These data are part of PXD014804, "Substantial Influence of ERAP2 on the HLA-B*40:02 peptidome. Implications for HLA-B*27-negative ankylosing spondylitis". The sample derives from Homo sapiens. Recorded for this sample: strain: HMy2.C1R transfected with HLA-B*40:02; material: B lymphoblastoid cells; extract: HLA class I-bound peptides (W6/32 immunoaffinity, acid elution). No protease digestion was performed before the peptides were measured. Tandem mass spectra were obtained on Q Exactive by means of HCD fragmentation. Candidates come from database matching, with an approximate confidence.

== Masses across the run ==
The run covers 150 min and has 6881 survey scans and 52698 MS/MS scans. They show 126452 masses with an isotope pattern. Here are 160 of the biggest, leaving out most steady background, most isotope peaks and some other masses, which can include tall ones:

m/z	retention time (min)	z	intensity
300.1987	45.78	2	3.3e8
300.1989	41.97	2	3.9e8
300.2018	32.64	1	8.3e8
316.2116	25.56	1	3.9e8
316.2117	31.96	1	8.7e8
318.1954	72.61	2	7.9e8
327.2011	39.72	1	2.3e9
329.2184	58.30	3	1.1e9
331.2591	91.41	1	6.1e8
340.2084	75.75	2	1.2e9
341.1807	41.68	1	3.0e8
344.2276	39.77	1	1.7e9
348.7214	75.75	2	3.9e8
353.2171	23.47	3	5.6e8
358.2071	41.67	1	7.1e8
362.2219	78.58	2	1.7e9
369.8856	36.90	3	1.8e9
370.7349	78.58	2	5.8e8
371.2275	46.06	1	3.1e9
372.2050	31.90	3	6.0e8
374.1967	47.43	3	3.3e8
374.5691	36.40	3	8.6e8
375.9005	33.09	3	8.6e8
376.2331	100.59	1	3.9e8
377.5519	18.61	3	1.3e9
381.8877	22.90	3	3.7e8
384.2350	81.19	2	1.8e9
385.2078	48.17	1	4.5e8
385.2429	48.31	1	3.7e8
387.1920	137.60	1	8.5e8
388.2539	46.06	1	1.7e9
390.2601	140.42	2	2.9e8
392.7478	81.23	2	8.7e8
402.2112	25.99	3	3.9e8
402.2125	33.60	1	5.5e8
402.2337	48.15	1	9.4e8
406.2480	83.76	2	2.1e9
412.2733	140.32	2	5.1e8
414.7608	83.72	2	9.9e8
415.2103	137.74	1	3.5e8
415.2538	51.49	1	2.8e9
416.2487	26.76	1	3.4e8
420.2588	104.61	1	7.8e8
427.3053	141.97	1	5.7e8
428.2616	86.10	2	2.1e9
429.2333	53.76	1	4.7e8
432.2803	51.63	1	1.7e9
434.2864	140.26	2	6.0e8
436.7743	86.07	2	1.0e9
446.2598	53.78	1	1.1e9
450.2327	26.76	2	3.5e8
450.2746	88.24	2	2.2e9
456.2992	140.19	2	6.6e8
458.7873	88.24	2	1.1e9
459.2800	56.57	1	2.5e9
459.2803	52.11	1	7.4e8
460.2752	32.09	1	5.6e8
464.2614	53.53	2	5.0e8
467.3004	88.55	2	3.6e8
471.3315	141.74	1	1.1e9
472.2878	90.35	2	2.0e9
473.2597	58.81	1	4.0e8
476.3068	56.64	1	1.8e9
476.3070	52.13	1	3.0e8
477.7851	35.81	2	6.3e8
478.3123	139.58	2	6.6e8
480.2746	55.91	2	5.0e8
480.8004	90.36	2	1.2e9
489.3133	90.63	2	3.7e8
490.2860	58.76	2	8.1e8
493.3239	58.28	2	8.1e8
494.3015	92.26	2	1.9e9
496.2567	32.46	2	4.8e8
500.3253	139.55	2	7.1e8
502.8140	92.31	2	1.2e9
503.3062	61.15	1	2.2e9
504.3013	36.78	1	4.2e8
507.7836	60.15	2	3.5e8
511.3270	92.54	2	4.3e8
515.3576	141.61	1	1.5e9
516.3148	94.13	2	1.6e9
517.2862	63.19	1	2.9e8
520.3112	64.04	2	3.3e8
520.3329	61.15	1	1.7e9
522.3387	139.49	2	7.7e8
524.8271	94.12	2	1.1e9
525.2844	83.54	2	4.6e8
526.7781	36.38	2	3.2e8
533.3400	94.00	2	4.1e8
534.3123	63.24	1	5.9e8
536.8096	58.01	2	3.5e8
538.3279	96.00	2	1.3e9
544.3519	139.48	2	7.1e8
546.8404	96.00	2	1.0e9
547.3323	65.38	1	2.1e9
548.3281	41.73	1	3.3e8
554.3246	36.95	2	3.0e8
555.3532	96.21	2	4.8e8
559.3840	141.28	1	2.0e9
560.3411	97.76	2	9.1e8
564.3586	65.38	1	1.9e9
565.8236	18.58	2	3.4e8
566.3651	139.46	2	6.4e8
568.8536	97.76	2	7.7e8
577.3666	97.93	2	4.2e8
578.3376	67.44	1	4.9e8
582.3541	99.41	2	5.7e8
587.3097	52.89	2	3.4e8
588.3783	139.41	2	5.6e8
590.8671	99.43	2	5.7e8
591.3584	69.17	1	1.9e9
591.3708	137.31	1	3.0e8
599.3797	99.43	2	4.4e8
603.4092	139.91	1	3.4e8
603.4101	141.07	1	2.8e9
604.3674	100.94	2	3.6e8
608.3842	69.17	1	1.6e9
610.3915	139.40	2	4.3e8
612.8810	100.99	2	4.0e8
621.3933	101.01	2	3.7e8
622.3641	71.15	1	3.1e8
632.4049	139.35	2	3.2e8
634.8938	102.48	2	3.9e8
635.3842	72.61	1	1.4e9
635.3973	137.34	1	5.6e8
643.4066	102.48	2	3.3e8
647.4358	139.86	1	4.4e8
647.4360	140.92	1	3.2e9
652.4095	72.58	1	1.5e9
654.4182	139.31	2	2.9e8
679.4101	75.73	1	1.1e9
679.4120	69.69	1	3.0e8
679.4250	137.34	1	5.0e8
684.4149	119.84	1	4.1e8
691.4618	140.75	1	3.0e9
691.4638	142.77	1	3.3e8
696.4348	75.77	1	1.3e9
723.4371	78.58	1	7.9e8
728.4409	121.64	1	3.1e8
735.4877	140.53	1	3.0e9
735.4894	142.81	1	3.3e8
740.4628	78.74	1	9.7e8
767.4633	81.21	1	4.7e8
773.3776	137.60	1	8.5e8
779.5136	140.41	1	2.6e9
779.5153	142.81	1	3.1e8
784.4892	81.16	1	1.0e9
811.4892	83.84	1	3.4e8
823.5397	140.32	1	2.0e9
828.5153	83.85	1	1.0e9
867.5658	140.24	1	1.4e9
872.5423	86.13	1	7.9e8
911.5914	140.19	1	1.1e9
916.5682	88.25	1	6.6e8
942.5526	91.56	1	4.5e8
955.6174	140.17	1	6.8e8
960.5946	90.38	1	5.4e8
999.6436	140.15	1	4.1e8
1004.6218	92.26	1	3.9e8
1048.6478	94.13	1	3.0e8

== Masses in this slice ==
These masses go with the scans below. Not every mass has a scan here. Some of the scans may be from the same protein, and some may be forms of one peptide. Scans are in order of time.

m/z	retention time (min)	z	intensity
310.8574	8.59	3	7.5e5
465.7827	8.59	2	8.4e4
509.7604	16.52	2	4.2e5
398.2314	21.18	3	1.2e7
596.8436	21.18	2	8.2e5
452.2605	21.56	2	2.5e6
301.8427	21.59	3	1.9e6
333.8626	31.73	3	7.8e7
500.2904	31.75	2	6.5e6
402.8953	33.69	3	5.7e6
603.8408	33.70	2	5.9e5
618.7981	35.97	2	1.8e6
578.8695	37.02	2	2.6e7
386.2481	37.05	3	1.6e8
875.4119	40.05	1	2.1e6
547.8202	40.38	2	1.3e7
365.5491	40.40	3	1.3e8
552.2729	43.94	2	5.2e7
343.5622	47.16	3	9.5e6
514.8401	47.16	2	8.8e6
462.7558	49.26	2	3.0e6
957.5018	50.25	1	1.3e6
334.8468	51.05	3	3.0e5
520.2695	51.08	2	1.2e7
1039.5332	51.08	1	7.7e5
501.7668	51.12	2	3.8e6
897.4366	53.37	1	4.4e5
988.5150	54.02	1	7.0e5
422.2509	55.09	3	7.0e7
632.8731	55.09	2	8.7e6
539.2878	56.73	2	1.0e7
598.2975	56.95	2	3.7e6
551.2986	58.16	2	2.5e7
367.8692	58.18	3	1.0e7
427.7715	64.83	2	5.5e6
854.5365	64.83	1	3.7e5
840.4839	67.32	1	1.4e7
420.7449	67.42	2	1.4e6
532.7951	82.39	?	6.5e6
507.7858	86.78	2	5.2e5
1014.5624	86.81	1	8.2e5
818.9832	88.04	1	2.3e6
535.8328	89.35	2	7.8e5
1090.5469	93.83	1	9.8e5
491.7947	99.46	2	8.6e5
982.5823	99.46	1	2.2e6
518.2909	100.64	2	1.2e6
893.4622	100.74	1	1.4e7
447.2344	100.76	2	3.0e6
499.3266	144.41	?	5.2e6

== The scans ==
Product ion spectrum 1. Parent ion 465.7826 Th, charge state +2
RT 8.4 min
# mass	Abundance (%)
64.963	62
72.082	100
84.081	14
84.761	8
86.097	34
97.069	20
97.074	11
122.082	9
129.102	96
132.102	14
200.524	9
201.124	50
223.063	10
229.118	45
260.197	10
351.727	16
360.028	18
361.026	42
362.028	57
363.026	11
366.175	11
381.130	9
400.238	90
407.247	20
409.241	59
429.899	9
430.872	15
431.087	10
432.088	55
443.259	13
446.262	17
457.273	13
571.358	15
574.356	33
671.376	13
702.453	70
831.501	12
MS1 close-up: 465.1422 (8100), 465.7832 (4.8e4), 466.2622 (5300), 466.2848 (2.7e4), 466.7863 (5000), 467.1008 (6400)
Assigned peaks:
132.102  y1 +L
260.197  y2 +K
446.262  y4 +GE
574.356  y5 +K
702.453  y6 +K
351.727  y6^2
831.501  y7 +E
229.118  b2 +VE
671.376  b6
400.238  b7^2 +K
407.247  y7-H2O^2
201.124  a2
457.273  precursor-NH3^2
443.259  internal-EKKG
72.082  immonium V
84.081  immonium K-NH3
86.097  immonium L/I
Assignment: VEKKGEKL
ID confidence: 90%
From: Ataxin-10 (ATXN10, Q9UBB4)

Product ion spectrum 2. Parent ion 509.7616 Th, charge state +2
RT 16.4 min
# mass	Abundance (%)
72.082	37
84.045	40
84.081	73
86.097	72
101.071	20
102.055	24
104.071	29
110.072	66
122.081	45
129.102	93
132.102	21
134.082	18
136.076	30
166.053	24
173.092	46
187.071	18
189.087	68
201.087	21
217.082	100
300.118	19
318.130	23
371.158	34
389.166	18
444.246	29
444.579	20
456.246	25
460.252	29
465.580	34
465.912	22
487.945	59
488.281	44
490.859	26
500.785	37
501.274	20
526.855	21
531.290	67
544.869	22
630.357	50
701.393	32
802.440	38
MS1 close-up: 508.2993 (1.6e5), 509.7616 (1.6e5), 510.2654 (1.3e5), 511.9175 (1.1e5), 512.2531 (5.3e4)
Assigned peaks:
460.252  y4
531.290  y5 +A
630.357  y6 +V
701.393  y7 +A
802.440  y8 +T
217.082  b2 +SE
318.130  b3 +T
389.166  b4 +A
201.087  y2-NH3
300.118  b3-H2O
371.158  b4-H2O
189.087  a2
72.082  immonium V
84.045  immonium E-H2O
84.081  immonium K-NH3
101.071  immonium Q
102.055  immonium E
Assignment: SETAVAKNQA
ID confidence: 99%
From: ATP-citrate synthase (ACLY, P53396)

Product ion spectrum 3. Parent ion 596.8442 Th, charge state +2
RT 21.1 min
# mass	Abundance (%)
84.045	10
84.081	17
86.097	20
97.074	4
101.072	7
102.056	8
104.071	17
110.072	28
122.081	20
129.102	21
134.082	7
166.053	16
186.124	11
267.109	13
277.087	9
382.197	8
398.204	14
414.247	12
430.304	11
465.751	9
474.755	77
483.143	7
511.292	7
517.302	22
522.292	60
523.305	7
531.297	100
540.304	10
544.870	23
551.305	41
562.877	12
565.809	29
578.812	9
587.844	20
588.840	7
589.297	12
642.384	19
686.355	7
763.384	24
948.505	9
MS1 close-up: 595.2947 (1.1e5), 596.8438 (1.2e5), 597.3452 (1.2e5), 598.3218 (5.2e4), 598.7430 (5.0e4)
Assigned peaks:
430.304  y4
642.384  y6 +PD
414.247  b3 +REK
551.305  b4 +H
763.384  b6 +PD
382.197  b6^2
948.505  b8 +GK
474.755  b8^2
531.297  b9^2 +I
465.751  b8-H2O^2
522.292  b9-H2O^2
587.844  precursor-H2O^2
186.124  internal-GK
398.204  internal-PDGK
511.292  internal-PDGKI
84.045  immonium E-H2O
84.081  immonium K-NH3
86.097  immonium L/I
102.056  immonium E
110.072  immonium H
Assignment: REKHPDGKIL
ID confidence: 99%
From: ATP-citrate synthase (ACLY, P53396)

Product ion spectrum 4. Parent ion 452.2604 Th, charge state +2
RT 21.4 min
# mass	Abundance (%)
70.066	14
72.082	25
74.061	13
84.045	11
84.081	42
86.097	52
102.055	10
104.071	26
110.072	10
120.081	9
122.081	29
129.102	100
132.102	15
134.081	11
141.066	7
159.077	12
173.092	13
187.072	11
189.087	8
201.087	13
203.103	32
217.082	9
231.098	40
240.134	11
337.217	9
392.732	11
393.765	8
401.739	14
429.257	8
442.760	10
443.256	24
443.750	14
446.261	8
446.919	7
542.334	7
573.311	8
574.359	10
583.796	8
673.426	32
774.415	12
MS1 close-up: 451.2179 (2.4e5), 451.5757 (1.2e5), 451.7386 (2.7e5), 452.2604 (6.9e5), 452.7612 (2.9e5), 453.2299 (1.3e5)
Assigned peaks:
132.102  y1 +L
446.261  y4 +KDA
574.359  y5 +K
673.426  y6 +V
337.217  y6^2
401.739  y7^2 +E
231.098  b2 +TE
392.732  y7-H2O^2
74.061  a1
203.103  a2
443.256  precursor-H2O^2
443.750  precursor-NH3^2
159.077  internal-DA-CO
187.072  internal-DA
72.082  immonium V
84.045  immonium E-H2O
84.081  immonium K-NH3
86.097  immonium L/I
102.055  immonium E
Assignment: TEVKKDAL
ID confidence: 98%
From: B-cell lymphoma/leukemia 10 (BCL10, O95999)

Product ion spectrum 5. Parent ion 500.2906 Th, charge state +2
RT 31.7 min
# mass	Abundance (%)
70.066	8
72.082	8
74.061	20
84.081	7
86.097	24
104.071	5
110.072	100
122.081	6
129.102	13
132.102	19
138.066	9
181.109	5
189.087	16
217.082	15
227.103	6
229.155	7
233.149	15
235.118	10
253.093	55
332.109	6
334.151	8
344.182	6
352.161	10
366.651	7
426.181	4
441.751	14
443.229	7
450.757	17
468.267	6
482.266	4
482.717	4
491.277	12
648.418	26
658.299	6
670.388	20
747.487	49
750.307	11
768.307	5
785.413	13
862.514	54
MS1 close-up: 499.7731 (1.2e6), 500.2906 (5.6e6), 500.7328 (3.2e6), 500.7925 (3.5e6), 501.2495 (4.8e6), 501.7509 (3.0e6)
Assigned peaks:
648.418  y5
747.487  y6 +V
862.514  y7 +D
253.093  b2 +HD
352.161  b3 +V
441.751  b7^2
229.155  y2-NH3
334.151  b3-H2O
72.082  immonium V
84.081  immonium K-NH3
110.072  immonium H
Assignment: HDVFVRKV
ID confidence: 99%
From: Small ribosomal subunit protein eS1 (RPS3A, P61247)

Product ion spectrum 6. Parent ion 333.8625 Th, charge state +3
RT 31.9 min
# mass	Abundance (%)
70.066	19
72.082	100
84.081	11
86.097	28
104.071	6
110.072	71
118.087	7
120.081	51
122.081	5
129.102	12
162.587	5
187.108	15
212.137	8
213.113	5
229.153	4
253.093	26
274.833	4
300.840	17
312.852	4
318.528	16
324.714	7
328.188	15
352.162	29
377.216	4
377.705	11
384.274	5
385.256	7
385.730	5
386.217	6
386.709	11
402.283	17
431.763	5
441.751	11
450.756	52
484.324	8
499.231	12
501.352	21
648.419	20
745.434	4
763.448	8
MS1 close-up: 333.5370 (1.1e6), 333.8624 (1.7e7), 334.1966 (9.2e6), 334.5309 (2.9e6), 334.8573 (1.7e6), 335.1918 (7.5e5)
Same neutral mass as scan 5, at another charge and at about the same time. The peaks in common include that scan's b2, b3, b7^2 and y5.
Assigned peaks:
118.087  y1 +V
402.283  y3 +RK
501.352  y4 +V
648.419  y5 +F
324.714  y5^2
431.763  y7^2 +DV
253.093  b2 +HD
352.162  b3 +V
499.231  b4 +F
377.705  b6^2 +VR
441.751  b7^2 +K
229.153  y2-NH3
384.274  y3-H2O
385.256  y3-NH3
484.324  y4-NH3
328.188  precursor-NH3^3
72.082  immonium V
84.081  immonium K-NH3
110.072  immonium H
120.081  immonium F
Assignment: HDVFVRKV
ID confidence: 99%
From: Small ribosomal subunit protein eS1 (RPS3A, P61247)

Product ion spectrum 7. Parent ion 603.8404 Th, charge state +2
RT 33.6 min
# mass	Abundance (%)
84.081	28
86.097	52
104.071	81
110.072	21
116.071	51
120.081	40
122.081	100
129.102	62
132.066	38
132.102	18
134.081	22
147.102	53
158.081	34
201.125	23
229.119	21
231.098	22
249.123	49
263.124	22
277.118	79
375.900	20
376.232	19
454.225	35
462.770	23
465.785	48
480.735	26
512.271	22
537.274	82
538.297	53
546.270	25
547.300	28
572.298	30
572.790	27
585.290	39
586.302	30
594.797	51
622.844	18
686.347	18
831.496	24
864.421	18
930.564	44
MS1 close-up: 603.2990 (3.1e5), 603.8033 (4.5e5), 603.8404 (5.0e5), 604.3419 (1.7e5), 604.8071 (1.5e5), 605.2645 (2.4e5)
Compared with scan 1, the neutral mass is about 276.12 Da heavier. Shared peaks include that scan's y1 and y7. Moved by the same mass, divided by the ion's charge: scan 1's b7^2 to 538.297 (b9^2 here).
Assigned peaks:
132.102  y1 +L
831.496  y7
930.564  y8 +V
465.785  y8^2
277.118  b2 +FE
538.297  b9^2
249.123  a2
84.081  immonium K-NH3
86.097  immonium L/I
120.081  immonium F
Assignment: FEVEKKGEKL
ID confidence: 90%
From: Ataxin-10 (ATXN10, Q9UBB4)

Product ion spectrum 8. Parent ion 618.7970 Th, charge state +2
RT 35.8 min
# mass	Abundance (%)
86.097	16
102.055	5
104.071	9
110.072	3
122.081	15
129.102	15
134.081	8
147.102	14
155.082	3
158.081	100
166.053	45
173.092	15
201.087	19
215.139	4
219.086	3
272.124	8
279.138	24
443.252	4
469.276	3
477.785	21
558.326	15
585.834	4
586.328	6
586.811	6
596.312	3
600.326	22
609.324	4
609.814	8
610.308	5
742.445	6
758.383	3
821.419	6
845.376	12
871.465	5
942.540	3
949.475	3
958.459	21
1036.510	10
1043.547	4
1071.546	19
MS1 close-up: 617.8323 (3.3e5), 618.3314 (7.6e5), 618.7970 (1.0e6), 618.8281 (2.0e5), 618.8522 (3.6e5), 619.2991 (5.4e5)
Assigned peaks:
166.053  y1 +M[Oxidation]
279.138  y2 +L
821.419  y7
949.475  y8 +Q
1036.510  y9 +S
201.087  b2 +AE
845.376  b8
958.459  b9 +I
1071.546  b10 +L
215.139  y2-CH4SO
173.092  a2
1043.547  a10
443.252  internal-SEIL
86.097  immonium L/I
102.055  immonium E
Assignment: AESQGRSEILM[Oxidation]
ID confidence: 99%
From: HEAT repeat-containing protein 5B (HEATR5B, Q9P2D3)

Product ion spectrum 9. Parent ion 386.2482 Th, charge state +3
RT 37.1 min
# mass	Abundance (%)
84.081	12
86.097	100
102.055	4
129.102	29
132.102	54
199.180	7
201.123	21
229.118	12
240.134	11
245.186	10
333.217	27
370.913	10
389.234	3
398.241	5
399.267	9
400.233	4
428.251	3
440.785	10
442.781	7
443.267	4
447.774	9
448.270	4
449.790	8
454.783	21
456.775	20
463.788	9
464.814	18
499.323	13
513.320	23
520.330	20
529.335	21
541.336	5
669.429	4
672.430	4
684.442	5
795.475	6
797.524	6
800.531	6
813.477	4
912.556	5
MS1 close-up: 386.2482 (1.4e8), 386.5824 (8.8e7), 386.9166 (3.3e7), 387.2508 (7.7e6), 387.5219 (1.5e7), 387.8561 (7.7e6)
Against scan 1, this peptide measures about 226.17 Da heavier. The peaks in common include scan 1's b2, b7^2 and y1. Moved by the same mass, divided by the ion's charge: scan 1's y4 to 672.430 (y6 here), y5 to 800.531 (y7 here), y6^2 to 464.814 (y8^2 here).
Assigned peaks:
132.102  y1 +L
245.186  y2 +I
672.430  y6
800.531  y7 +K
464.814  y8^2 +K
529.335  y9^2 +E
229.118  b2 +VE
400.233  b7^2
912.556  b8 +L
456.775  b8^2
513.320  b9^2 +I
520.330  y9-H2O^2
447.774  b8-H2O^2
448.270  b8-NH3^2
201.123  a2
428.251  internal-GEKL
84.081  immonium K-NH3
86.097  immonium L/I
102.055  immonium E
Assignment: VEKKGEKLIL
ID confidence: 99%
From: Ataxin-10 (ATXN10, Q9UBB4)

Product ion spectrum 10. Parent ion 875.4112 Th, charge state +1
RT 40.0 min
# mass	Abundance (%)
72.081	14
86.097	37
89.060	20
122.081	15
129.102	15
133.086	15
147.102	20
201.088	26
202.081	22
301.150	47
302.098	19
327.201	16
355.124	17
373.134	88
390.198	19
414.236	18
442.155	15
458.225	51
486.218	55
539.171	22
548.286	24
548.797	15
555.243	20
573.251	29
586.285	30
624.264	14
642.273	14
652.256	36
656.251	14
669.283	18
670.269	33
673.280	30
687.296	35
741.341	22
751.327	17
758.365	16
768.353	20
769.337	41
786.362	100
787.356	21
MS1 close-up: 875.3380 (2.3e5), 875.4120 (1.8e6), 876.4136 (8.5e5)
Assigned peaks:
390.198  y4
201.088  b2 +AE
373.134  b4 +GD
486.218  b5 +I
573.251  b6 +S
687.296  b7 +N
786.362  b8 +V
787.356  y8-NH3
355.124  b4-H2O
555.243  b6-H2O
669.283  b7-H2O
670.269  b7-NH3
768.353  b8-H2O
769.337  b8-NH3
458.225  a5
758.365  a8
202.081  internal-SN
301.150  internal-SNV
302.098  internal-EGD
414.236  internal-ISNV
72.081  immonium V
86.097  immonium L/I
Assignment: AEGDISNVA
ID confidence: 99%
From: Ataxin-10 (ATXN10, Q9UBB4)

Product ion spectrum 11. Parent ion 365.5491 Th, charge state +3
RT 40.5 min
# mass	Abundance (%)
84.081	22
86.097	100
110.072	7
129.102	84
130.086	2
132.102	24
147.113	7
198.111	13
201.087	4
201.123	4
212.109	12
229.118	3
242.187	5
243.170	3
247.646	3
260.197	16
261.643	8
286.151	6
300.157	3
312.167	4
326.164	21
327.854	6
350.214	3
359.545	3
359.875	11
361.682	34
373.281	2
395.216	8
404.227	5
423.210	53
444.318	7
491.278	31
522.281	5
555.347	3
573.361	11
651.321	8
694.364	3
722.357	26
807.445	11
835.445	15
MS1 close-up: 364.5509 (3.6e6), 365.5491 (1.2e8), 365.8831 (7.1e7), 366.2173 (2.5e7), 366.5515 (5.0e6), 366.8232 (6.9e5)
Assigned peaks:
132.102  y1 +I
260.197  y2 +K
373.281  y3 +I
444.318  y4 +A
573.361  y5 +E
286.151  b2 +RE
423.210  b3 +H
212.109  b3^2
522.281  b4 +V
261.643  b4^2
651.321  b5 +E
326.164  b5^2
722.357  b6 +A
361.682  b6^2
835.445  b7 +I
242.187  y2-H2O
243.170  y2-NH3
555.347  y5-H2O
395.216  a3
694.364  a6
807.445  a7
359.545  precursor-H2O^3
359.875  precursor-NH3^3
201.087  internal-EA
201.123  internal-VE-CO
229.118  internal-VE
300.157  internal-VEA
84.081  immonium K-NH3
86.097  immonium L/I
110.072  immonium H
Assignment: REHVEAIKI
ID confidence: 99%
From: Outer kinetochore KNL1 complex subunit ZWINT (ZWINT, O95229)

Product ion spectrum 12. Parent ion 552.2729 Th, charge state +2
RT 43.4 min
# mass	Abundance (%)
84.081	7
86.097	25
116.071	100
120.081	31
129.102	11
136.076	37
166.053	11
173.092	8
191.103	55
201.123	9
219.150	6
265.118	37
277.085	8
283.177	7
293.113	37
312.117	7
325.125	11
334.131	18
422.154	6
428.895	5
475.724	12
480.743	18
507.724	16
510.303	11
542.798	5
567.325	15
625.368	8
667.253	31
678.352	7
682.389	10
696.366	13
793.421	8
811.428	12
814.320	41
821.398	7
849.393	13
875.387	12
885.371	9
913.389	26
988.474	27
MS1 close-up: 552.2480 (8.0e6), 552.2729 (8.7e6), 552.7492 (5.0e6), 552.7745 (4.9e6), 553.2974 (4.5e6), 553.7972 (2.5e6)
Assigned peaks:
116.071  y1 +P
625.368  y6
682.389  y7 +G
811.428  y8 +E
293.113  b2 +YE
422.154  b3 +E
875.387  b8
988.474  b9 +L
793.421  y8-H2O
265.118  a2
283.177  internal-PGK
510.303  internal-PGKNL
84.081  immonium K-NH3
86.097  immonium L/I
136.076  immonium Y
Assignment: YEEGPGKNLP
ID confidence: 99%
From: Cytochrome c oxidase subunit 7C, mitochondrial (COX7C, P15954)

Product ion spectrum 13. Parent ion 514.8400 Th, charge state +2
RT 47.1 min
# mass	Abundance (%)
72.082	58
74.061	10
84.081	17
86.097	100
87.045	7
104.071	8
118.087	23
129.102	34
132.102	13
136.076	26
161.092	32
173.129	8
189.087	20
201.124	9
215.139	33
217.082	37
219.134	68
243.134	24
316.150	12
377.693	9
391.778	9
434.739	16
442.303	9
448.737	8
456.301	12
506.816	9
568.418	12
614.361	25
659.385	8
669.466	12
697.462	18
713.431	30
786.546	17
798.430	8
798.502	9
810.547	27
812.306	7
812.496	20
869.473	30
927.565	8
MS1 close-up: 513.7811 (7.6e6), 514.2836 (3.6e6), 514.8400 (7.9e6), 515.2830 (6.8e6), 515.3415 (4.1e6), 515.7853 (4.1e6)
Assigned peaks:
118.087  y1 +V
219.134  y2 +T
786.546  y7
243.134  b2 +IE
697.462  b6
810.547  b7 +I
456.301  b8^2 +T
201.124  y2-H2O
215.139  a2
669.466  a6
72.082  immonium V
74.061  immonium T
84.081  immonium K-NH3
86.097  immonium L/I
Assignment: IEKKVVITV
ID confidence: 99%
From: Rab GTPase-activating protein 1-like (RABGAP1L, Q5R372)

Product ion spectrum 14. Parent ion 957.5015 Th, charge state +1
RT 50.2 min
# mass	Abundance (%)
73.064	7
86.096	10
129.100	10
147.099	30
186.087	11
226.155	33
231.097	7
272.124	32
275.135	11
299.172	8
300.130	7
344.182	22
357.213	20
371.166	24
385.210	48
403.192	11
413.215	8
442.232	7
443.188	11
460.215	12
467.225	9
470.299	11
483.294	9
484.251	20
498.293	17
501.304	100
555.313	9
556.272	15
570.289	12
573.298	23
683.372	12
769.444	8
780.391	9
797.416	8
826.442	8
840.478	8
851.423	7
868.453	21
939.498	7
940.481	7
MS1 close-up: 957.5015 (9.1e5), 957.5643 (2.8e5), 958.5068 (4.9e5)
Assigned peaks:
275.135  y3 +NAA
403.192  y4 +Q
460.215  y5 +G
573.298  y6 +L
272.124  b3 +AEA
385.210  b4 +I
498.293  b5 +L
555.313  b6 +G
683.372  b7 +Q
797.416  b8 +N
868.453  b9 +A
443.188  y5-NH3
556.272  y6-NH3
780.391  b8-NH3
851.423  b9-NH3
357.213  a4
470.299  a5
939.498  precursor-H2O
940.481  precursor-NH3
186.087  internal-GQ
299.172  internal-LGQ
300.130  internal-GQN
371.166  internal-GQNA
413.215  internal-LGQN
86.096  immonium L/I
Assignment: AEAILGQNAA
ID confidence: 99%
From: Replication protein A 70 kDa DNA-binding subunit (RPA1, P27694)

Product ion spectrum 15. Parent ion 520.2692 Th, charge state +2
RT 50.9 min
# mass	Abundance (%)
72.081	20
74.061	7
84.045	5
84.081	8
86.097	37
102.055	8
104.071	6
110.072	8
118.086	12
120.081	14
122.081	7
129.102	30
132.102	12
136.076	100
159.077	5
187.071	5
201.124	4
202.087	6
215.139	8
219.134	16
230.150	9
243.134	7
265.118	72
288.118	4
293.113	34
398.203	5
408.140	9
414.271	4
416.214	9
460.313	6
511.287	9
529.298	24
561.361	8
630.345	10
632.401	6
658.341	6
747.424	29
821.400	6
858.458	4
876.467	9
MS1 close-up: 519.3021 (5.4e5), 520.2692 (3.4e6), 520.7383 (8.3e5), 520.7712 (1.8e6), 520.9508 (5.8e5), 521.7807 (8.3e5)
Assigned peaks:
118.086  y1 +V
219.134  y2 +T
460.313  y4 +KI
561.361  y5 +T
632.401  y6 +A
747.424  y7 +D
876.467  y8 +E
293.113  b2 +YE
408.140  b3 +D
821.400  b7
201.124  y2-H2O
858.458  y8-H2O
265.118  a2
159.077  internal-DA-CO
187.071  internal-DA
215.139  internal-IT
230.150  internal-TK
288.118  internal-DAT
414.271  internal-ATKI
416.214  internal-DATK
72.081  immonium V
74.061  immonium T
84.045  immonium E-H2O
84.081  immonium K-NH3
86.097  immonium L/I
102.055  immonium E
136.076  immonium Y
Assignment: YEDATKITV
ID confidence: 99%
From: Replication protein A 70 kDa DNA-binding subunit (RPA1, P27694)

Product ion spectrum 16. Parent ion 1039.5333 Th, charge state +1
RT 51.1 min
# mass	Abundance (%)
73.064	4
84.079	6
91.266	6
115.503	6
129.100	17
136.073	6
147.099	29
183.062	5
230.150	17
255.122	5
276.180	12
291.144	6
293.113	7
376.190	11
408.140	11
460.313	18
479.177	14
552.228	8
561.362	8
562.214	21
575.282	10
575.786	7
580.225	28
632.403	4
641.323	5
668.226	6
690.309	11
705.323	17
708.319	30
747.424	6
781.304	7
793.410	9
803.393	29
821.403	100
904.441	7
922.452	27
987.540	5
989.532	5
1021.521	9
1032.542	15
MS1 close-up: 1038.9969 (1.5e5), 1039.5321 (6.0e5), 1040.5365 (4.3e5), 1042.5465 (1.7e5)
The same neutral mass as scan 15, in a different charge state and at about the same time. The peaks in common include scan 15's b2, b3, b7, y4, y5, y6 and y7.
Assigned peaks:
460.313  y4
561.362  y5 +T
632.403  y6 +A
747.424  y7 +D
293.113  b2 +YE
408.140  b3 +D
479.177  b4 +A
580.225  b5 +T
708.319  b6 +K
821.403  b7 +I
922.452  b8 +T
562.214  b5-H2O
690.309  b6-H2O
803.393  b7-H2O
904.441  b8-H2O
552.228  a5
793.410  a7
1021.521  precursor-H2O
230.150  internal-TK
84.079  immonium K-NH3
Assignment: YEDATKITV
ID confidence: 99%
From: Replication protein A 70 kDa DNA-binding subunit (RPA1, P27694)

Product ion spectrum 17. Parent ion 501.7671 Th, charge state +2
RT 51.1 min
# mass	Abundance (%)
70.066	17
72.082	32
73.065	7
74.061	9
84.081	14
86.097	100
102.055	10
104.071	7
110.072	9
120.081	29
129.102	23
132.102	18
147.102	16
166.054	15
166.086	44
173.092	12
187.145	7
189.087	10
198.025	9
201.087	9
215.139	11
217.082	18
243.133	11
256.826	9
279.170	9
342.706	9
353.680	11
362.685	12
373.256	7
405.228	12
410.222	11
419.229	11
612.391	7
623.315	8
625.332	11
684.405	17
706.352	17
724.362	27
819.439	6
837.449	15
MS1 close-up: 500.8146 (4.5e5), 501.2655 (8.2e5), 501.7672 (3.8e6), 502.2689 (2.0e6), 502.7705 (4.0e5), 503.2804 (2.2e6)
Assigned peaks:
166.086  y1 +F
279.170  y2 +I
623.315  b5
724.362  b6 +T
362.685  b6^2
837.449  b7 +I
419.229  b7^2
706.352  b6-H2O
353.680  b6-H2O^2
819.439  b7-H2O
410.222  b7-H2O^2
187.145  internal-TI-CO
215.139  internal-TI
72.082  immonium V
74.061  immonium T
84.081  immonium K-NH3
86.097  immonium L/I
102.055  immonium E
110.072  immonium H
120.081  immonium F
Assignment: KEHEVTIF
ID confidence: 90%
From: ATP-citrate synthase (ACLY, P53396)

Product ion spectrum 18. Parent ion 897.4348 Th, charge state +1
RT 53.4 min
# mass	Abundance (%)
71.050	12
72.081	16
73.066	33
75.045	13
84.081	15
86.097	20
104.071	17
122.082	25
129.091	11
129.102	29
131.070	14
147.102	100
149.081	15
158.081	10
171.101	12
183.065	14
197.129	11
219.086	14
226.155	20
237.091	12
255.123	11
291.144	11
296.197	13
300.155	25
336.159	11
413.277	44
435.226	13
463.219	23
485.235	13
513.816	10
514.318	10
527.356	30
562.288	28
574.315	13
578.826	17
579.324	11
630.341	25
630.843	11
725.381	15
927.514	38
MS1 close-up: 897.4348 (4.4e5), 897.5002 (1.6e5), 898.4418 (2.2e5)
Assigned peaks:
237.091  y2 +AM[Oxidation]
336.159  y3 +V
435.226  y4 +V
300.155  b3 +AEV
463.219  b4 +Y
562.288  b5 +V
72.081  immonium V
Assignment: AEVYVVAM[Oxidation]
ID confidence: 90%
From: HEAT repeat-containing protein 5B (HEATR5B, Q9P2D3)

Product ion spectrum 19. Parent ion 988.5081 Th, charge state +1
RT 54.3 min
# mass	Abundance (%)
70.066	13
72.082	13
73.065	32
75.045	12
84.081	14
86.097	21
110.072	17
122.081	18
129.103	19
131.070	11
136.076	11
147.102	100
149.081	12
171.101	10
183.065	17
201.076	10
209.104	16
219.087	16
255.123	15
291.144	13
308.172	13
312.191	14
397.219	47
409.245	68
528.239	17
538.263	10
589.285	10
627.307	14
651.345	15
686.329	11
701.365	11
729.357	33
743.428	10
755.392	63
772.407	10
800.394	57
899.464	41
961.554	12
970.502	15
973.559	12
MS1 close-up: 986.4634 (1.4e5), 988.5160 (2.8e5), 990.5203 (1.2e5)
Assigned peaks:
397.219  y4
729.357  b6
800.394  b7 +A
899.464  b8 +V
701.365  a6
970.502  precursor-H2O
308.172  internal-VHA
72.082  immonium V
86.097  immonium L/I
110.072  immonium H
136.076  immonium Y
Assignment: YESLVHAVA
ID confidence: 99%
From: Peroxisomal membrane protein PMP34 (SLC25A17, O43808)

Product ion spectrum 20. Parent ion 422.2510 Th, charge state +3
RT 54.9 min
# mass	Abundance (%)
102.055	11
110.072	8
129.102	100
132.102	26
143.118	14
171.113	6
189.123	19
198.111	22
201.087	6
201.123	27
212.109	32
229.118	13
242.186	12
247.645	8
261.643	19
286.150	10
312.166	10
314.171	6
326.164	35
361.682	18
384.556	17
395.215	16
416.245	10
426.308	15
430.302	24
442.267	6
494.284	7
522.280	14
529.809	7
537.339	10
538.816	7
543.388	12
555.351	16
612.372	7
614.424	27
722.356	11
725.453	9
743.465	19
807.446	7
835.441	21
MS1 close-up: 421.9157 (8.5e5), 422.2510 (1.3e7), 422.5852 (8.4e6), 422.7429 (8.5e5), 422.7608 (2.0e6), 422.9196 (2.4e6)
Compared with scan 11, this peptide measures about 170.11 Da heavier. The peaks in common include scan 11's b3^2, b4, b4^2, b5^2, b6, b6^2, b7 and y1. Shifted by that mass: scan 11's y2 to 430.302 (y4 here), y3 to 543.388 (y5 here), y4 to 614.424 (y6 here), y5 to 743.465 (y7 here).
Assigned peaks:
132.102  y1 +L
189.123  y2 +G
430.302  y4 +KI
543.388  y5 +I
614.424  y6 +A
743.465  y7 +E
286.150  b2 +RE
212.109  b3^2 +H
522.280  b4 +V
261.643  b4^2
326.164  b5^2 +E
722.356  b6 +A
361.682  b6^2
835.441  b7 +I
538.816  b9^2 +KI
171.113  y2-H2O
725.453  y7-H2O
529.809  b9-H2O^2
395.215  a3
494.284  a4
807.446  a7
416.245  precursor-H2O^3
201.087  internal-EA
201.123  internal-VE-CO
229.118  internal-VE
242.186  internal-IK
314.171  internal-EAI
426.308  internal-AIKI
442.267  internal-EAIK
102.055  immonium E
110.072  immonium H
Assignment: REHVEAIKIGL
ID confidence: 99%
From: Outer kinetochore KNL1 complex subunit ZWINT (ZWINT, O95229)

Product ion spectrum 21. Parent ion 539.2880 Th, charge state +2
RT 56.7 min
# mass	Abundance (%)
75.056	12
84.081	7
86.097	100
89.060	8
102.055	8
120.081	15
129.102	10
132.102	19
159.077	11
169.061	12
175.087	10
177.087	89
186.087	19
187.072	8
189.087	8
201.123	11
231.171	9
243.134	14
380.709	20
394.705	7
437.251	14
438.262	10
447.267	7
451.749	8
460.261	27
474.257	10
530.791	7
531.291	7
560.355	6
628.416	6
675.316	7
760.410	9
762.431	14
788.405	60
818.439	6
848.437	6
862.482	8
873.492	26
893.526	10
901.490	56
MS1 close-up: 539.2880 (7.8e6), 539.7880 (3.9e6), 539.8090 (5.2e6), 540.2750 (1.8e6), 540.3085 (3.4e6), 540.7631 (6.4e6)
Assigned peaks:
177.087  y2 +SA
187.072  b2 +GE
675.316  b6
788.405  b7 +L
394.705  b7^2
901.490  b8 +I
873.492  y8-H2O
437.251  y8-H2O^2
169.061  b2-H2O
159.077  a2
760.410  a7
186.087  internal-QG
201.123  internal-IS
86.097  immonium L/I
102.055  immonium E
120.081  immonium F
Assignment: GEFRQGLISA
ID confidence: 90%
From: E3 ubiquitin-protein ligase ZNF598 (ZNF598, Q86UK7)

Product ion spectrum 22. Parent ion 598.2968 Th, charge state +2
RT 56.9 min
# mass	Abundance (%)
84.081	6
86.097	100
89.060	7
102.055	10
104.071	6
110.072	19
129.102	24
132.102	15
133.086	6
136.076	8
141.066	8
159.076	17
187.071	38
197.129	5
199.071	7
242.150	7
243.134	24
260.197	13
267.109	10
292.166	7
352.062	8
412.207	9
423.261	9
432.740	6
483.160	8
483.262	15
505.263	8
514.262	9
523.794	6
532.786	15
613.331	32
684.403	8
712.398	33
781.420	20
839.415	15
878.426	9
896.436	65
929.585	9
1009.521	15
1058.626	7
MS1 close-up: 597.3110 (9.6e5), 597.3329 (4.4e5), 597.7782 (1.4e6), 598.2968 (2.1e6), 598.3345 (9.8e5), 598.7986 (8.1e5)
Assigned peaks:
132.102  y1 +I
260.197  y2 +K
423.261  y3 +Y
839.415  y7
896.436  y8 +G
1009.521  y9 +I
505.263  y9^2
187.071  b2 +GE
878.426  y8-H2O
159.076  a2
243.134  internal-EI
292.166  internal-YK
84.081  immonium K-NH3
86.097  immonium L/I
102.055  immonium E
136.076  immonium Y
Assignment: GEIGGTEEYKI
ID confidence: 99%
From: ATP-citrate synthase (ACLY, P53396)

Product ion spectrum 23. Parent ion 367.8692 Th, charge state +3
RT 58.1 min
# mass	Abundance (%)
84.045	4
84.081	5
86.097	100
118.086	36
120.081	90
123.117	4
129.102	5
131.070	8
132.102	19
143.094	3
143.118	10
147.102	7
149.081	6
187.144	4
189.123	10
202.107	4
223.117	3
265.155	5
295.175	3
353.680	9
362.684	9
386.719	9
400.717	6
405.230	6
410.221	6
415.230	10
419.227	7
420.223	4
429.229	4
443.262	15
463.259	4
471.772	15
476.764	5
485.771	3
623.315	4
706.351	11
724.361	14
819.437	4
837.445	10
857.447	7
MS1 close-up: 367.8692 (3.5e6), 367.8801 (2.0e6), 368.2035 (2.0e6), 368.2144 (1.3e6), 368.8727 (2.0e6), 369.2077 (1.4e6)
Compared with scan 17, the neutral mass is about 99.07 Da heavier. Recurring here: that scan's b5, b6, b6^2, b7 and b7^2. Shifted by that mass: scan 17's y1 to 265.155 (y2 here).
Assigned peaks:
118.086  y1 +V
265.155  y2 +F
623.315  b5
724.361  b6 +T
362.684  b6^2
837.445  b7 +I
419.227  b7^2
706.351  b6-H2O
353.680  b6-H2O^2
819.437  b7-H2O
410.221  b7-H2O^2
84.045  immonium E-H2O
84.081  immonium K-NH3
86.097  immonium L/I
120.081  immonium F
Assignment: KEHEVTIFV
ID confidence: 99%
From: ATP-citrate synthase (ACLY, P53396)

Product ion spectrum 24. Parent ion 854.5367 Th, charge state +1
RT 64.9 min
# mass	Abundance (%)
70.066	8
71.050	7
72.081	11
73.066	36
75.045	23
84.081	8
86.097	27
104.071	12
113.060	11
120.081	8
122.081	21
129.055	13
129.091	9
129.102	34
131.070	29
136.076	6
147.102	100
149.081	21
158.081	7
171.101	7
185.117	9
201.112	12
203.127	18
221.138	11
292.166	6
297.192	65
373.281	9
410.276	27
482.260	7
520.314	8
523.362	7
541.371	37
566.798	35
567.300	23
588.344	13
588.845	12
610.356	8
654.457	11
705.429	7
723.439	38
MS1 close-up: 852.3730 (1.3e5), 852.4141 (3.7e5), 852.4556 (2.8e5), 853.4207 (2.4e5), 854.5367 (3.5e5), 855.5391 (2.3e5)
Assigned peaks:
373.281  y3 +KIL
541.371  y5 +PA
654.457  y6 +L
482.260  b5
610.356  b6 +K
723.439  b7 +I
705.429  b7-H2O
70.066  immonium P
84.081  immonium K-NH3
86.097  immonium L/I
Assignment: AELPAKIL
ID confidence: 99%
From: Outer kinetochore KNL1 complex subunit ZWINT (ZWINT, O95229)

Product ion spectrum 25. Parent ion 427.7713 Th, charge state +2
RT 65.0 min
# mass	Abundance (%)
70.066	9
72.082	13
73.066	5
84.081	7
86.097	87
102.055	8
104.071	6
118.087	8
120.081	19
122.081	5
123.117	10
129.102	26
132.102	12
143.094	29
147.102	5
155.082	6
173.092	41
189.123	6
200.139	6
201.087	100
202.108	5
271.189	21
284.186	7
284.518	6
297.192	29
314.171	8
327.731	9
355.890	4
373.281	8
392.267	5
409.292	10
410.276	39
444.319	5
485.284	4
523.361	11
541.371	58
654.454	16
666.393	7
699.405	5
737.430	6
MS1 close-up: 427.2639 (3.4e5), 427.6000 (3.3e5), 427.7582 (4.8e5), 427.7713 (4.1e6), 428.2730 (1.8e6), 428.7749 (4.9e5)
The same neutral mass as scan 24, in a different charge state and at about the same time. Shared peaks include that scan's y3, y5 and y6.
Assigned peaks:
132.102  y1 +L
373.281  y3 +KI
444.319  y4 +A
541.371  y5 +P
271.189  y5^2
654.454  y6 +L
327.731  y6^2
201.087  b2 +AE
314.171  b3 +L
173.092  a2
200.139  internal-AK
297.192  internal-PAK
410.276  internal-LPAK
70.066  immonium P
84.081  immonium K-NH3
86.097  immonium L/I
102.055  immonium E
Assignment: AELPAKIL
ID confidence: 99%
From: Outer kinetochore KNL1 complex subunit ZWINT (ZWINT, O95229)

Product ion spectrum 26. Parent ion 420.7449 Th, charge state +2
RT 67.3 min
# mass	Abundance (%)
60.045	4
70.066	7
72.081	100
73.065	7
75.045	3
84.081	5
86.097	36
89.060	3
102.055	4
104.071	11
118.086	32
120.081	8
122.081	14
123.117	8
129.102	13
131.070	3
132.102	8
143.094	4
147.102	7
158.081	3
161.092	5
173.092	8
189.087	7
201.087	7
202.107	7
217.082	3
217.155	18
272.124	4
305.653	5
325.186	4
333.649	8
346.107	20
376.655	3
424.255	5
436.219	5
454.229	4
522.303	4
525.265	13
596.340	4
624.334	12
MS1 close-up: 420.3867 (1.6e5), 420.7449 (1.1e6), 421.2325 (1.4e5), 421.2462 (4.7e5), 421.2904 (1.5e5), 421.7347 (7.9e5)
Assigned peaks:
118.086  y1 +V
217.155  y2 +V
201.087  b2 +AE
454.229  b5 +GPV
525.265  b6 +A
624.334  b7 +V
436.219  b5-H2O
173.092  a2
596.340  a7
325.186  internal-GPVA
70.066  immonium P
72.081  immonium V
102.055  immonium E
Assignment: AEGPVAVVV
ID confidence: 99%
From: E3 ubiquitin-protein ligase ZNF598 (ZNF598, Q86UK7)

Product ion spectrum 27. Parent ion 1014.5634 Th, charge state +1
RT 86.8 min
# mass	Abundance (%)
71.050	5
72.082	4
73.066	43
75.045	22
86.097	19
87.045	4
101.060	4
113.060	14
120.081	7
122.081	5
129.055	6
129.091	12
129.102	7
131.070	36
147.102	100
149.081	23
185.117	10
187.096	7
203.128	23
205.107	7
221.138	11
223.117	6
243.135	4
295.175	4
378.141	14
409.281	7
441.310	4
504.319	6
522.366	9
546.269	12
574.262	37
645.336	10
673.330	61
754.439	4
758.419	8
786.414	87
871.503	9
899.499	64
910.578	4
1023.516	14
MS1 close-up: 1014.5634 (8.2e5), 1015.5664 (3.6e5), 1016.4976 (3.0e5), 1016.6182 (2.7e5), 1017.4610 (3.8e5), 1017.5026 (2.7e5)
Assigned peaks:
441.310  y4
378.141  b3 +[Gln->pyro-Glu]-QEH
574.262  b5 +PV
673.330  b6 +V
786.414  b7 +L
899.499  b8 +L
546.269  a5
645.336  a6
758.419  a7
871.503  a8
409.281  internal-PVVL
522.366  internal-PVVLL
72.082  immonium V
86.097  immonium L/I
Assignment: [Gln->pyro-Glu]-QEHPVVLLP
ID confidence: 99%
From: Dihydroxyacetone phosphate acyltransferase (GNPAT, O15228)

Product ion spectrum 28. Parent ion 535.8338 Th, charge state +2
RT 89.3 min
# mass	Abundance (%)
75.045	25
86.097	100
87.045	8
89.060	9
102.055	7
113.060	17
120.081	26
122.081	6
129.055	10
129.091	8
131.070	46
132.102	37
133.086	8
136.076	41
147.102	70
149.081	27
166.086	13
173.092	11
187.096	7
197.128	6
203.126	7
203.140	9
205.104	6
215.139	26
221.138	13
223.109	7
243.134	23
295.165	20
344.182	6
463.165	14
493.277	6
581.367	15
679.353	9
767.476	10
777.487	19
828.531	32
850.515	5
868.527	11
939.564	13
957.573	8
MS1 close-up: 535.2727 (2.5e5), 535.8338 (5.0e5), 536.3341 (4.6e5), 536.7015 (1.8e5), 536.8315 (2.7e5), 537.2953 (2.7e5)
Assigned peaks:
132.102  y1 +L
203.140  y2 +A
828.531  y8
957.573  y9 +E
243.134  b2 +LE
767.476  b7
868.527  b8 +T
939.564  b9 +A
850.515  b8-H2O
215.139  a2
86.097  immonium L/I
102.055  immonium E
Assignment: LEALRALTAL
ID confidence: 99%
From: Ataxin-10 (ATXN10, Q9UBB4)

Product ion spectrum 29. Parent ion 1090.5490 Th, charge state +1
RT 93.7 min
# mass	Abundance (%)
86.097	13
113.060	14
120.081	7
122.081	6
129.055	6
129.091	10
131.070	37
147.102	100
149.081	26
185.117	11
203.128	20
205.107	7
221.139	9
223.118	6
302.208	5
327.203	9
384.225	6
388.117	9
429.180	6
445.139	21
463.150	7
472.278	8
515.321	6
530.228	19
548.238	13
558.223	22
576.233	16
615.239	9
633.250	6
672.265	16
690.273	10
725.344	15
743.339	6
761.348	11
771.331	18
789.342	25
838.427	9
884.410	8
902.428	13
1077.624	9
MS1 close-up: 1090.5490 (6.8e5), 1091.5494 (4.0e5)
Assigned peaks:
302.208  y3 +LGL
515.321  y6 +GGV
463.150  b4
576.233  b5 +I
633.250  b6 +G
690.273  b7 +G
789.342  b8 +V
902.428  b9 +L
558.223  b5-H2O
615.239  b6-H2O
672.265  b7-H2O
725.344  b8-CH4SO
771.331  b8-H2O
838.427  b9-CH4SO
884.410  b9-H2O
548.238  a5
761.348  a8
327.203  internal-IGGV
86.097  immonium L/I
Assignment: EEM[Oxidation]GIGGVLGL
ID confidence: 99%
From: ATP-citrate synthase (ACLY, P53396)

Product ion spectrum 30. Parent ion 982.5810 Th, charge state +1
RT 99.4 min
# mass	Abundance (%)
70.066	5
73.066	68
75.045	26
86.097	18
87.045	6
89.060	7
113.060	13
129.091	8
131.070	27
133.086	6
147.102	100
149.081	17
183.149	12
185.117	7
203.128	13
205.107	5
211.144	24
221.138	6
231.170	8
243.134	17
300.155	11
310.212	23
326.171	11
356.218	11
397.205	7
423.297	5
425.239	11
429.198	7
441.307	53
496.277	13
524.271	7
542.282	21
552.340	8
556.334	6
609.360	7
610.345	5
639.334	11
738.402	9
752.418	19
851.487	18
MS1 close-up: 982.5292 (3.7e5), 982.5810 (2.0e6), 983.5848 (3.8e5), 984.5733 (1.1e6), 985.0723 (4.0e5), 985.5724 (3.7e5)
Assigned peaks:
231.170  y2 +VL
441.307  y4 +PI
556.334  y5 +D
243.134  b2 +LE
356.218  b3 +I
542.282  b5 +AD
639.334  b6 +P
752.418  b7 +I
851.487  b8 +V
423.297  y4-H2O
609.360  y6-H2O
524.271  b5-H2O
300.155  internal-IAD
310.212  internal-PIV
326.171  internal-DPI
397.205  internal-IADP
425.239  internal-DPIV
429.198  internal-EIAD
70.066  immonium P
86.097  immonium L/I
Assignment: LEIADPIVL
ID confidence: 99%
From: RING finger protein 145 (RNF145, Q96MT1)

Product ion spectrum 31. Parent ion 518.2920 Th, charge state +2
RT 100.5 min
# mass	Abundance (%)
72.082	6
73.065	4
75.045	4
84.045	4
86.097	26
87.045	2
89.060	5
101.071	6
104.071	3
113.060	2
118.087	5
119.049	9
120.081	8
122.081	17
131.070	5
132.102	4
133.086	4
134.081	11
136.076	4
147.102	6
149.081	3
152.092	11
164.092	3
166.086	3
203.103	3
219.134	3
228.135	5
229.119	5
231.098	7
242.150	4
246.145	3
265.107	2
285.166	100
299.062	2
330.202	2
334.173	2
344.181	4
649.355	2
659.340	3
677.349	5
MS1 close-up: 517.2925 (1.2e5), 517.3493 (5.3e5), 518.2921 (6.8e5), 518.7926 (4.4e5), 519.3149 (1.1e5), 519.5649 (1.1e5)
Assigned peaks:
118.087  y1 +V
246.145  y2 +Q
231.098  b2 +TE
344.181  b3 +L
677.349  b6 +LGY
228.135  y2-H2O
229.119  y2-NH3
659.340  b6-H2O
203.103  a2
649.355  a6
334.173  internal-LGY
72.082  immonium V
84.045  immonium E-H2O
86.097  immonium L/I
101.071  immonium Q
136.076  immonium Y
Assignment: TELLGYLQV
ID confidence: 99%
From: Ataxin-10 (ATXN10, Q9UBB4)

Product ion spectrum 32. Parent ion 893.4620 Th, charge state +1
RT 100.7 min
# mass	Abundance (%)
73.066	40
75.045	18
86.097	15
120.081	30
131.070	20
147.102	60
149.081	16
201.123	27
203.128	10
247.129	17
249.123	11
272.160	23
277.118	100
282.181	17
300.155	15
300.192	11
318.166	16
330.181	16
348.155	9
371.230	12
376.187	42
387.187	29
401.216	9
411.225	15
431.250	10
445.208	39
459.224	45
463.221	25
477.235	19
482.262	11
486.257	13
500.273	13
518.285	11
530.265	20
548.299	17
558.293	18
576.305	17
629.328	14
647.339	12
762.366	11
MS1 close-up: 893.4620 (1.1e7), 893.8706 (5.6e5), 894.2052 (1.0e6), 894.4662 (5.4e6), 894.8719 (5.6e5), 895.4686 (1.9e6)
Assigned peaks:
247.129  y2 +DL
318.166  y3 +A
431.250  y4 +L
518.285  y5 +S
277.118  b2 +FE
376.187  b3 +V
463.221  b4 +S
576.305  b5 +L
647.339  b6 +A
762.366  b7 +D
300.155  y3-H2O
500.273  y5-H2O
445.208  b4-H2O
558.293  b5-H2O
629.328  b6-H2O
249.123  a2
201.123  internal-SL
272.160  internal-SLA
282.181  internal-VSL-H2O
300.192  internal-VSL
371.230  internal-VSLA
387.187  internal-SLAD
86.097  immonium L/I
120.081  immonium F
Assignment: FEVSLADL
ID confidence: 99%
From: Small ribosomal subunit protein eS1 (RPS3A, P61247)

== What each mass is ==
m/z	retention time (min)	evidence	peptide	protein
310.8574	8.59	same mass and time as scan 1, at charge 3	VEKKGEKL	ATXN10
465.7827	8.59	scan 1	VEKKGEKL	ATXN10
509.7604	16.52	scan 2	SETAVAKNQA	ACLY
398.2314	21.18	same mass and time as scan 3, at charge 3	REKHPDGKIL	ACLY
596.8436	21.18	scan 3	REKHPDGKIL	ACLY
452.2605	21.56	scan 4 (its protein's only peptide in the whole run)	TEVKKDAL	BCL10 (rests on one peptide)
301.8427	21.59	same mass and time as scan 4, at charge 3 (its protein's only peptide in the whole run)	TEVKKDAL	BCL10 (rests on one peptide)
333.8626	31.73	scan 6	HDVFVRKV	RPS3A
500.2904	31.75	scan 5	HDVFVRKV	RPS3A
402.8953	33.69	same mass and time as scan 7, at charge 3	FEVEKKGEKL	ATXN10
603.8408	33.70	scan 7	FEVEKKGEKL	ATXN10
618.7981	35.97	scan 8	AESQGRSEILM[Oxidation]	HEATR5B
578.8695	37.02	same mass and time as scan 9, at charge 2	VEKKGEKLIL	ATXN10
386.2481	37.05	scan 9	VEKKGEKLIL	ATXN10
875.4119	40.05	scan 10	AEGDISNVA	ATXN10
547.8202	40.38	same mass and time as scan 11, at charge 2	REHVEAIKI	ZWINT
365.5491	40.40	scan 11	REHVEAIKI	ZWINT
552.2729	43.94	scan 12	YEEGPGKNLP	COX7C
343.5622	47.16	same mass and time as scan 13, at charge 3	IEKKVVITV	RABGAP1L
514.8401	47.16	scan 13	IEKKVVITV	RABGAP1L
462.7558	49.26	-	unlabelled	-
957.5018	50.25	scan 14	AEAILGQNAA	RPA1
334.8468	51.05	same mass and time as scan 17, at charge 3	KEHEVTIF	ACLY
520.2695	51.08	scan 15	YEDATKITV	RPA1
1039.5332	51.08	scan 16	YEDATKITV	RPA1
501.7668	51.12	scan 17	KEHEVTIF	ACLY
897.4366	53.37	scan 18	AEVYVVAM[Oxidation]	HEATR5B
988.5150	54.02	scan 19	YESLVHAVA	SLC25A17
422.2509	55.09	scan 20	REHVEAIKIGL	ZWINT
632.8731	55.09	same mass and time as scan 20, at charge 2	REHVEAIKIGL	ZWINT
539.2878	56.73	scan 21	GEFRQGLISA	ZNF598
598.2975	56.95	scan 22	GEIGGTEEYKI	ACLY
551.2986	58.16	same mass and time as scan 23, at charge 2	KEHEVTIFV	ACLY
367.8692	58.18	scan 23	KEHEVTIFV	ACLY
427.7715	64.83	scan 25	AELPAKIL	ZWINT
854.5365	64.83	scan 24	AELPAKIL	ZWINT
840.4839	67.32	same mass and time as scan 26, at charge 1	AEGPVAVVV	ZNF598
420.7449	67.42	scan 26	AEGPVAVVV	ZNF598
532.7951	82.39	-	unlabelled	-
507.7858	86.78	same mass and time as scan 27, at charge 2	[Gln->pyro-Glu]-QEHPVVLLP	GNPAT
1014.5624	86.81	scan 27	[Gln->pyro-Glu]-QEHPVVLLP	GNPAT
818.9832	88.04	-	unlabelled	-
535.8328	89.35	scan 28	LEALRALTAL	ATXN10
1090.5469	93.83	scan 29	EEM[Oxidation]GIGGVLGL	ACLY
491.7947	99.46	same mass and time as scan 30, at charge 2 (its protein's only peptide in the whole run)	LEIADPIVL	RNF145 (rests on one peptide)
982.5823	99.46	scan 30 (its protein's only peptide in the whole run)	LEIADPIVL	RNF145 (rests on one peptide)
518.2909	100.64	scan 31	TELLGYLQV	ATXN10
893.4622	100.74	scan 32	FEVSLADL	RPS3A
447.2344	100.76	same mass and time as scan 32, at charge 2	FEVSLADL	RPS3A
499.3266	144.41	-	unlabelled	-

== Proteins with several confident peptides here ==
- Scans 1, 7, 9, 10, 28 and 31: 6 peptides of Ataxin-10 (ATXN10, Q9UBB4). These scans cover residues 23-32, 317-325, 359-367 and 455-466 of its 475 residues.
- Scans 2, 3, 17, 22, 23 and 29: 6 peptides of ATP-citrate synthase (ACLY, P53396). These scans cover residues 329-338, 369-377, 717-727, 769-778 and 865-875 of its 1101 residues.
- Scans 5, 6 and 32: 2 peptides of Small ribosomal subunit protein eS1 (RPS3A, P61247). These scans cover residues 67-74 and 208-215 of its 264 residues.
- Scans 8 and 18: 2 peptides of HEAT repeat-containing protein 5B (HEATR5B, Q9P2D3). These scans cover residues 148-158 and 1427-1434 of its 2071 residues.
- Scans 11, 20, 24 and 25: 3 peptides of Outer kinetochore KNL1 complex subunit ZWINT (ZWINT, O95229). These scans cover residues 32-39 and 104-114 of its 277 residues.
- Scans 14, 15 and 16: 2 peptides of Replication protein A 70 kDa DNA-binding subunit (RPA1, P27694). These scans cover residues 326-334 and 536-545 of its 616 residues.
- Scans 21 and 26: 2 peptides of E3 ubiquitin-protein ligase ZNF598 (ZNF598, Q86UK7). These scans cover residues 625-633 and 783-792 of its 904 residues.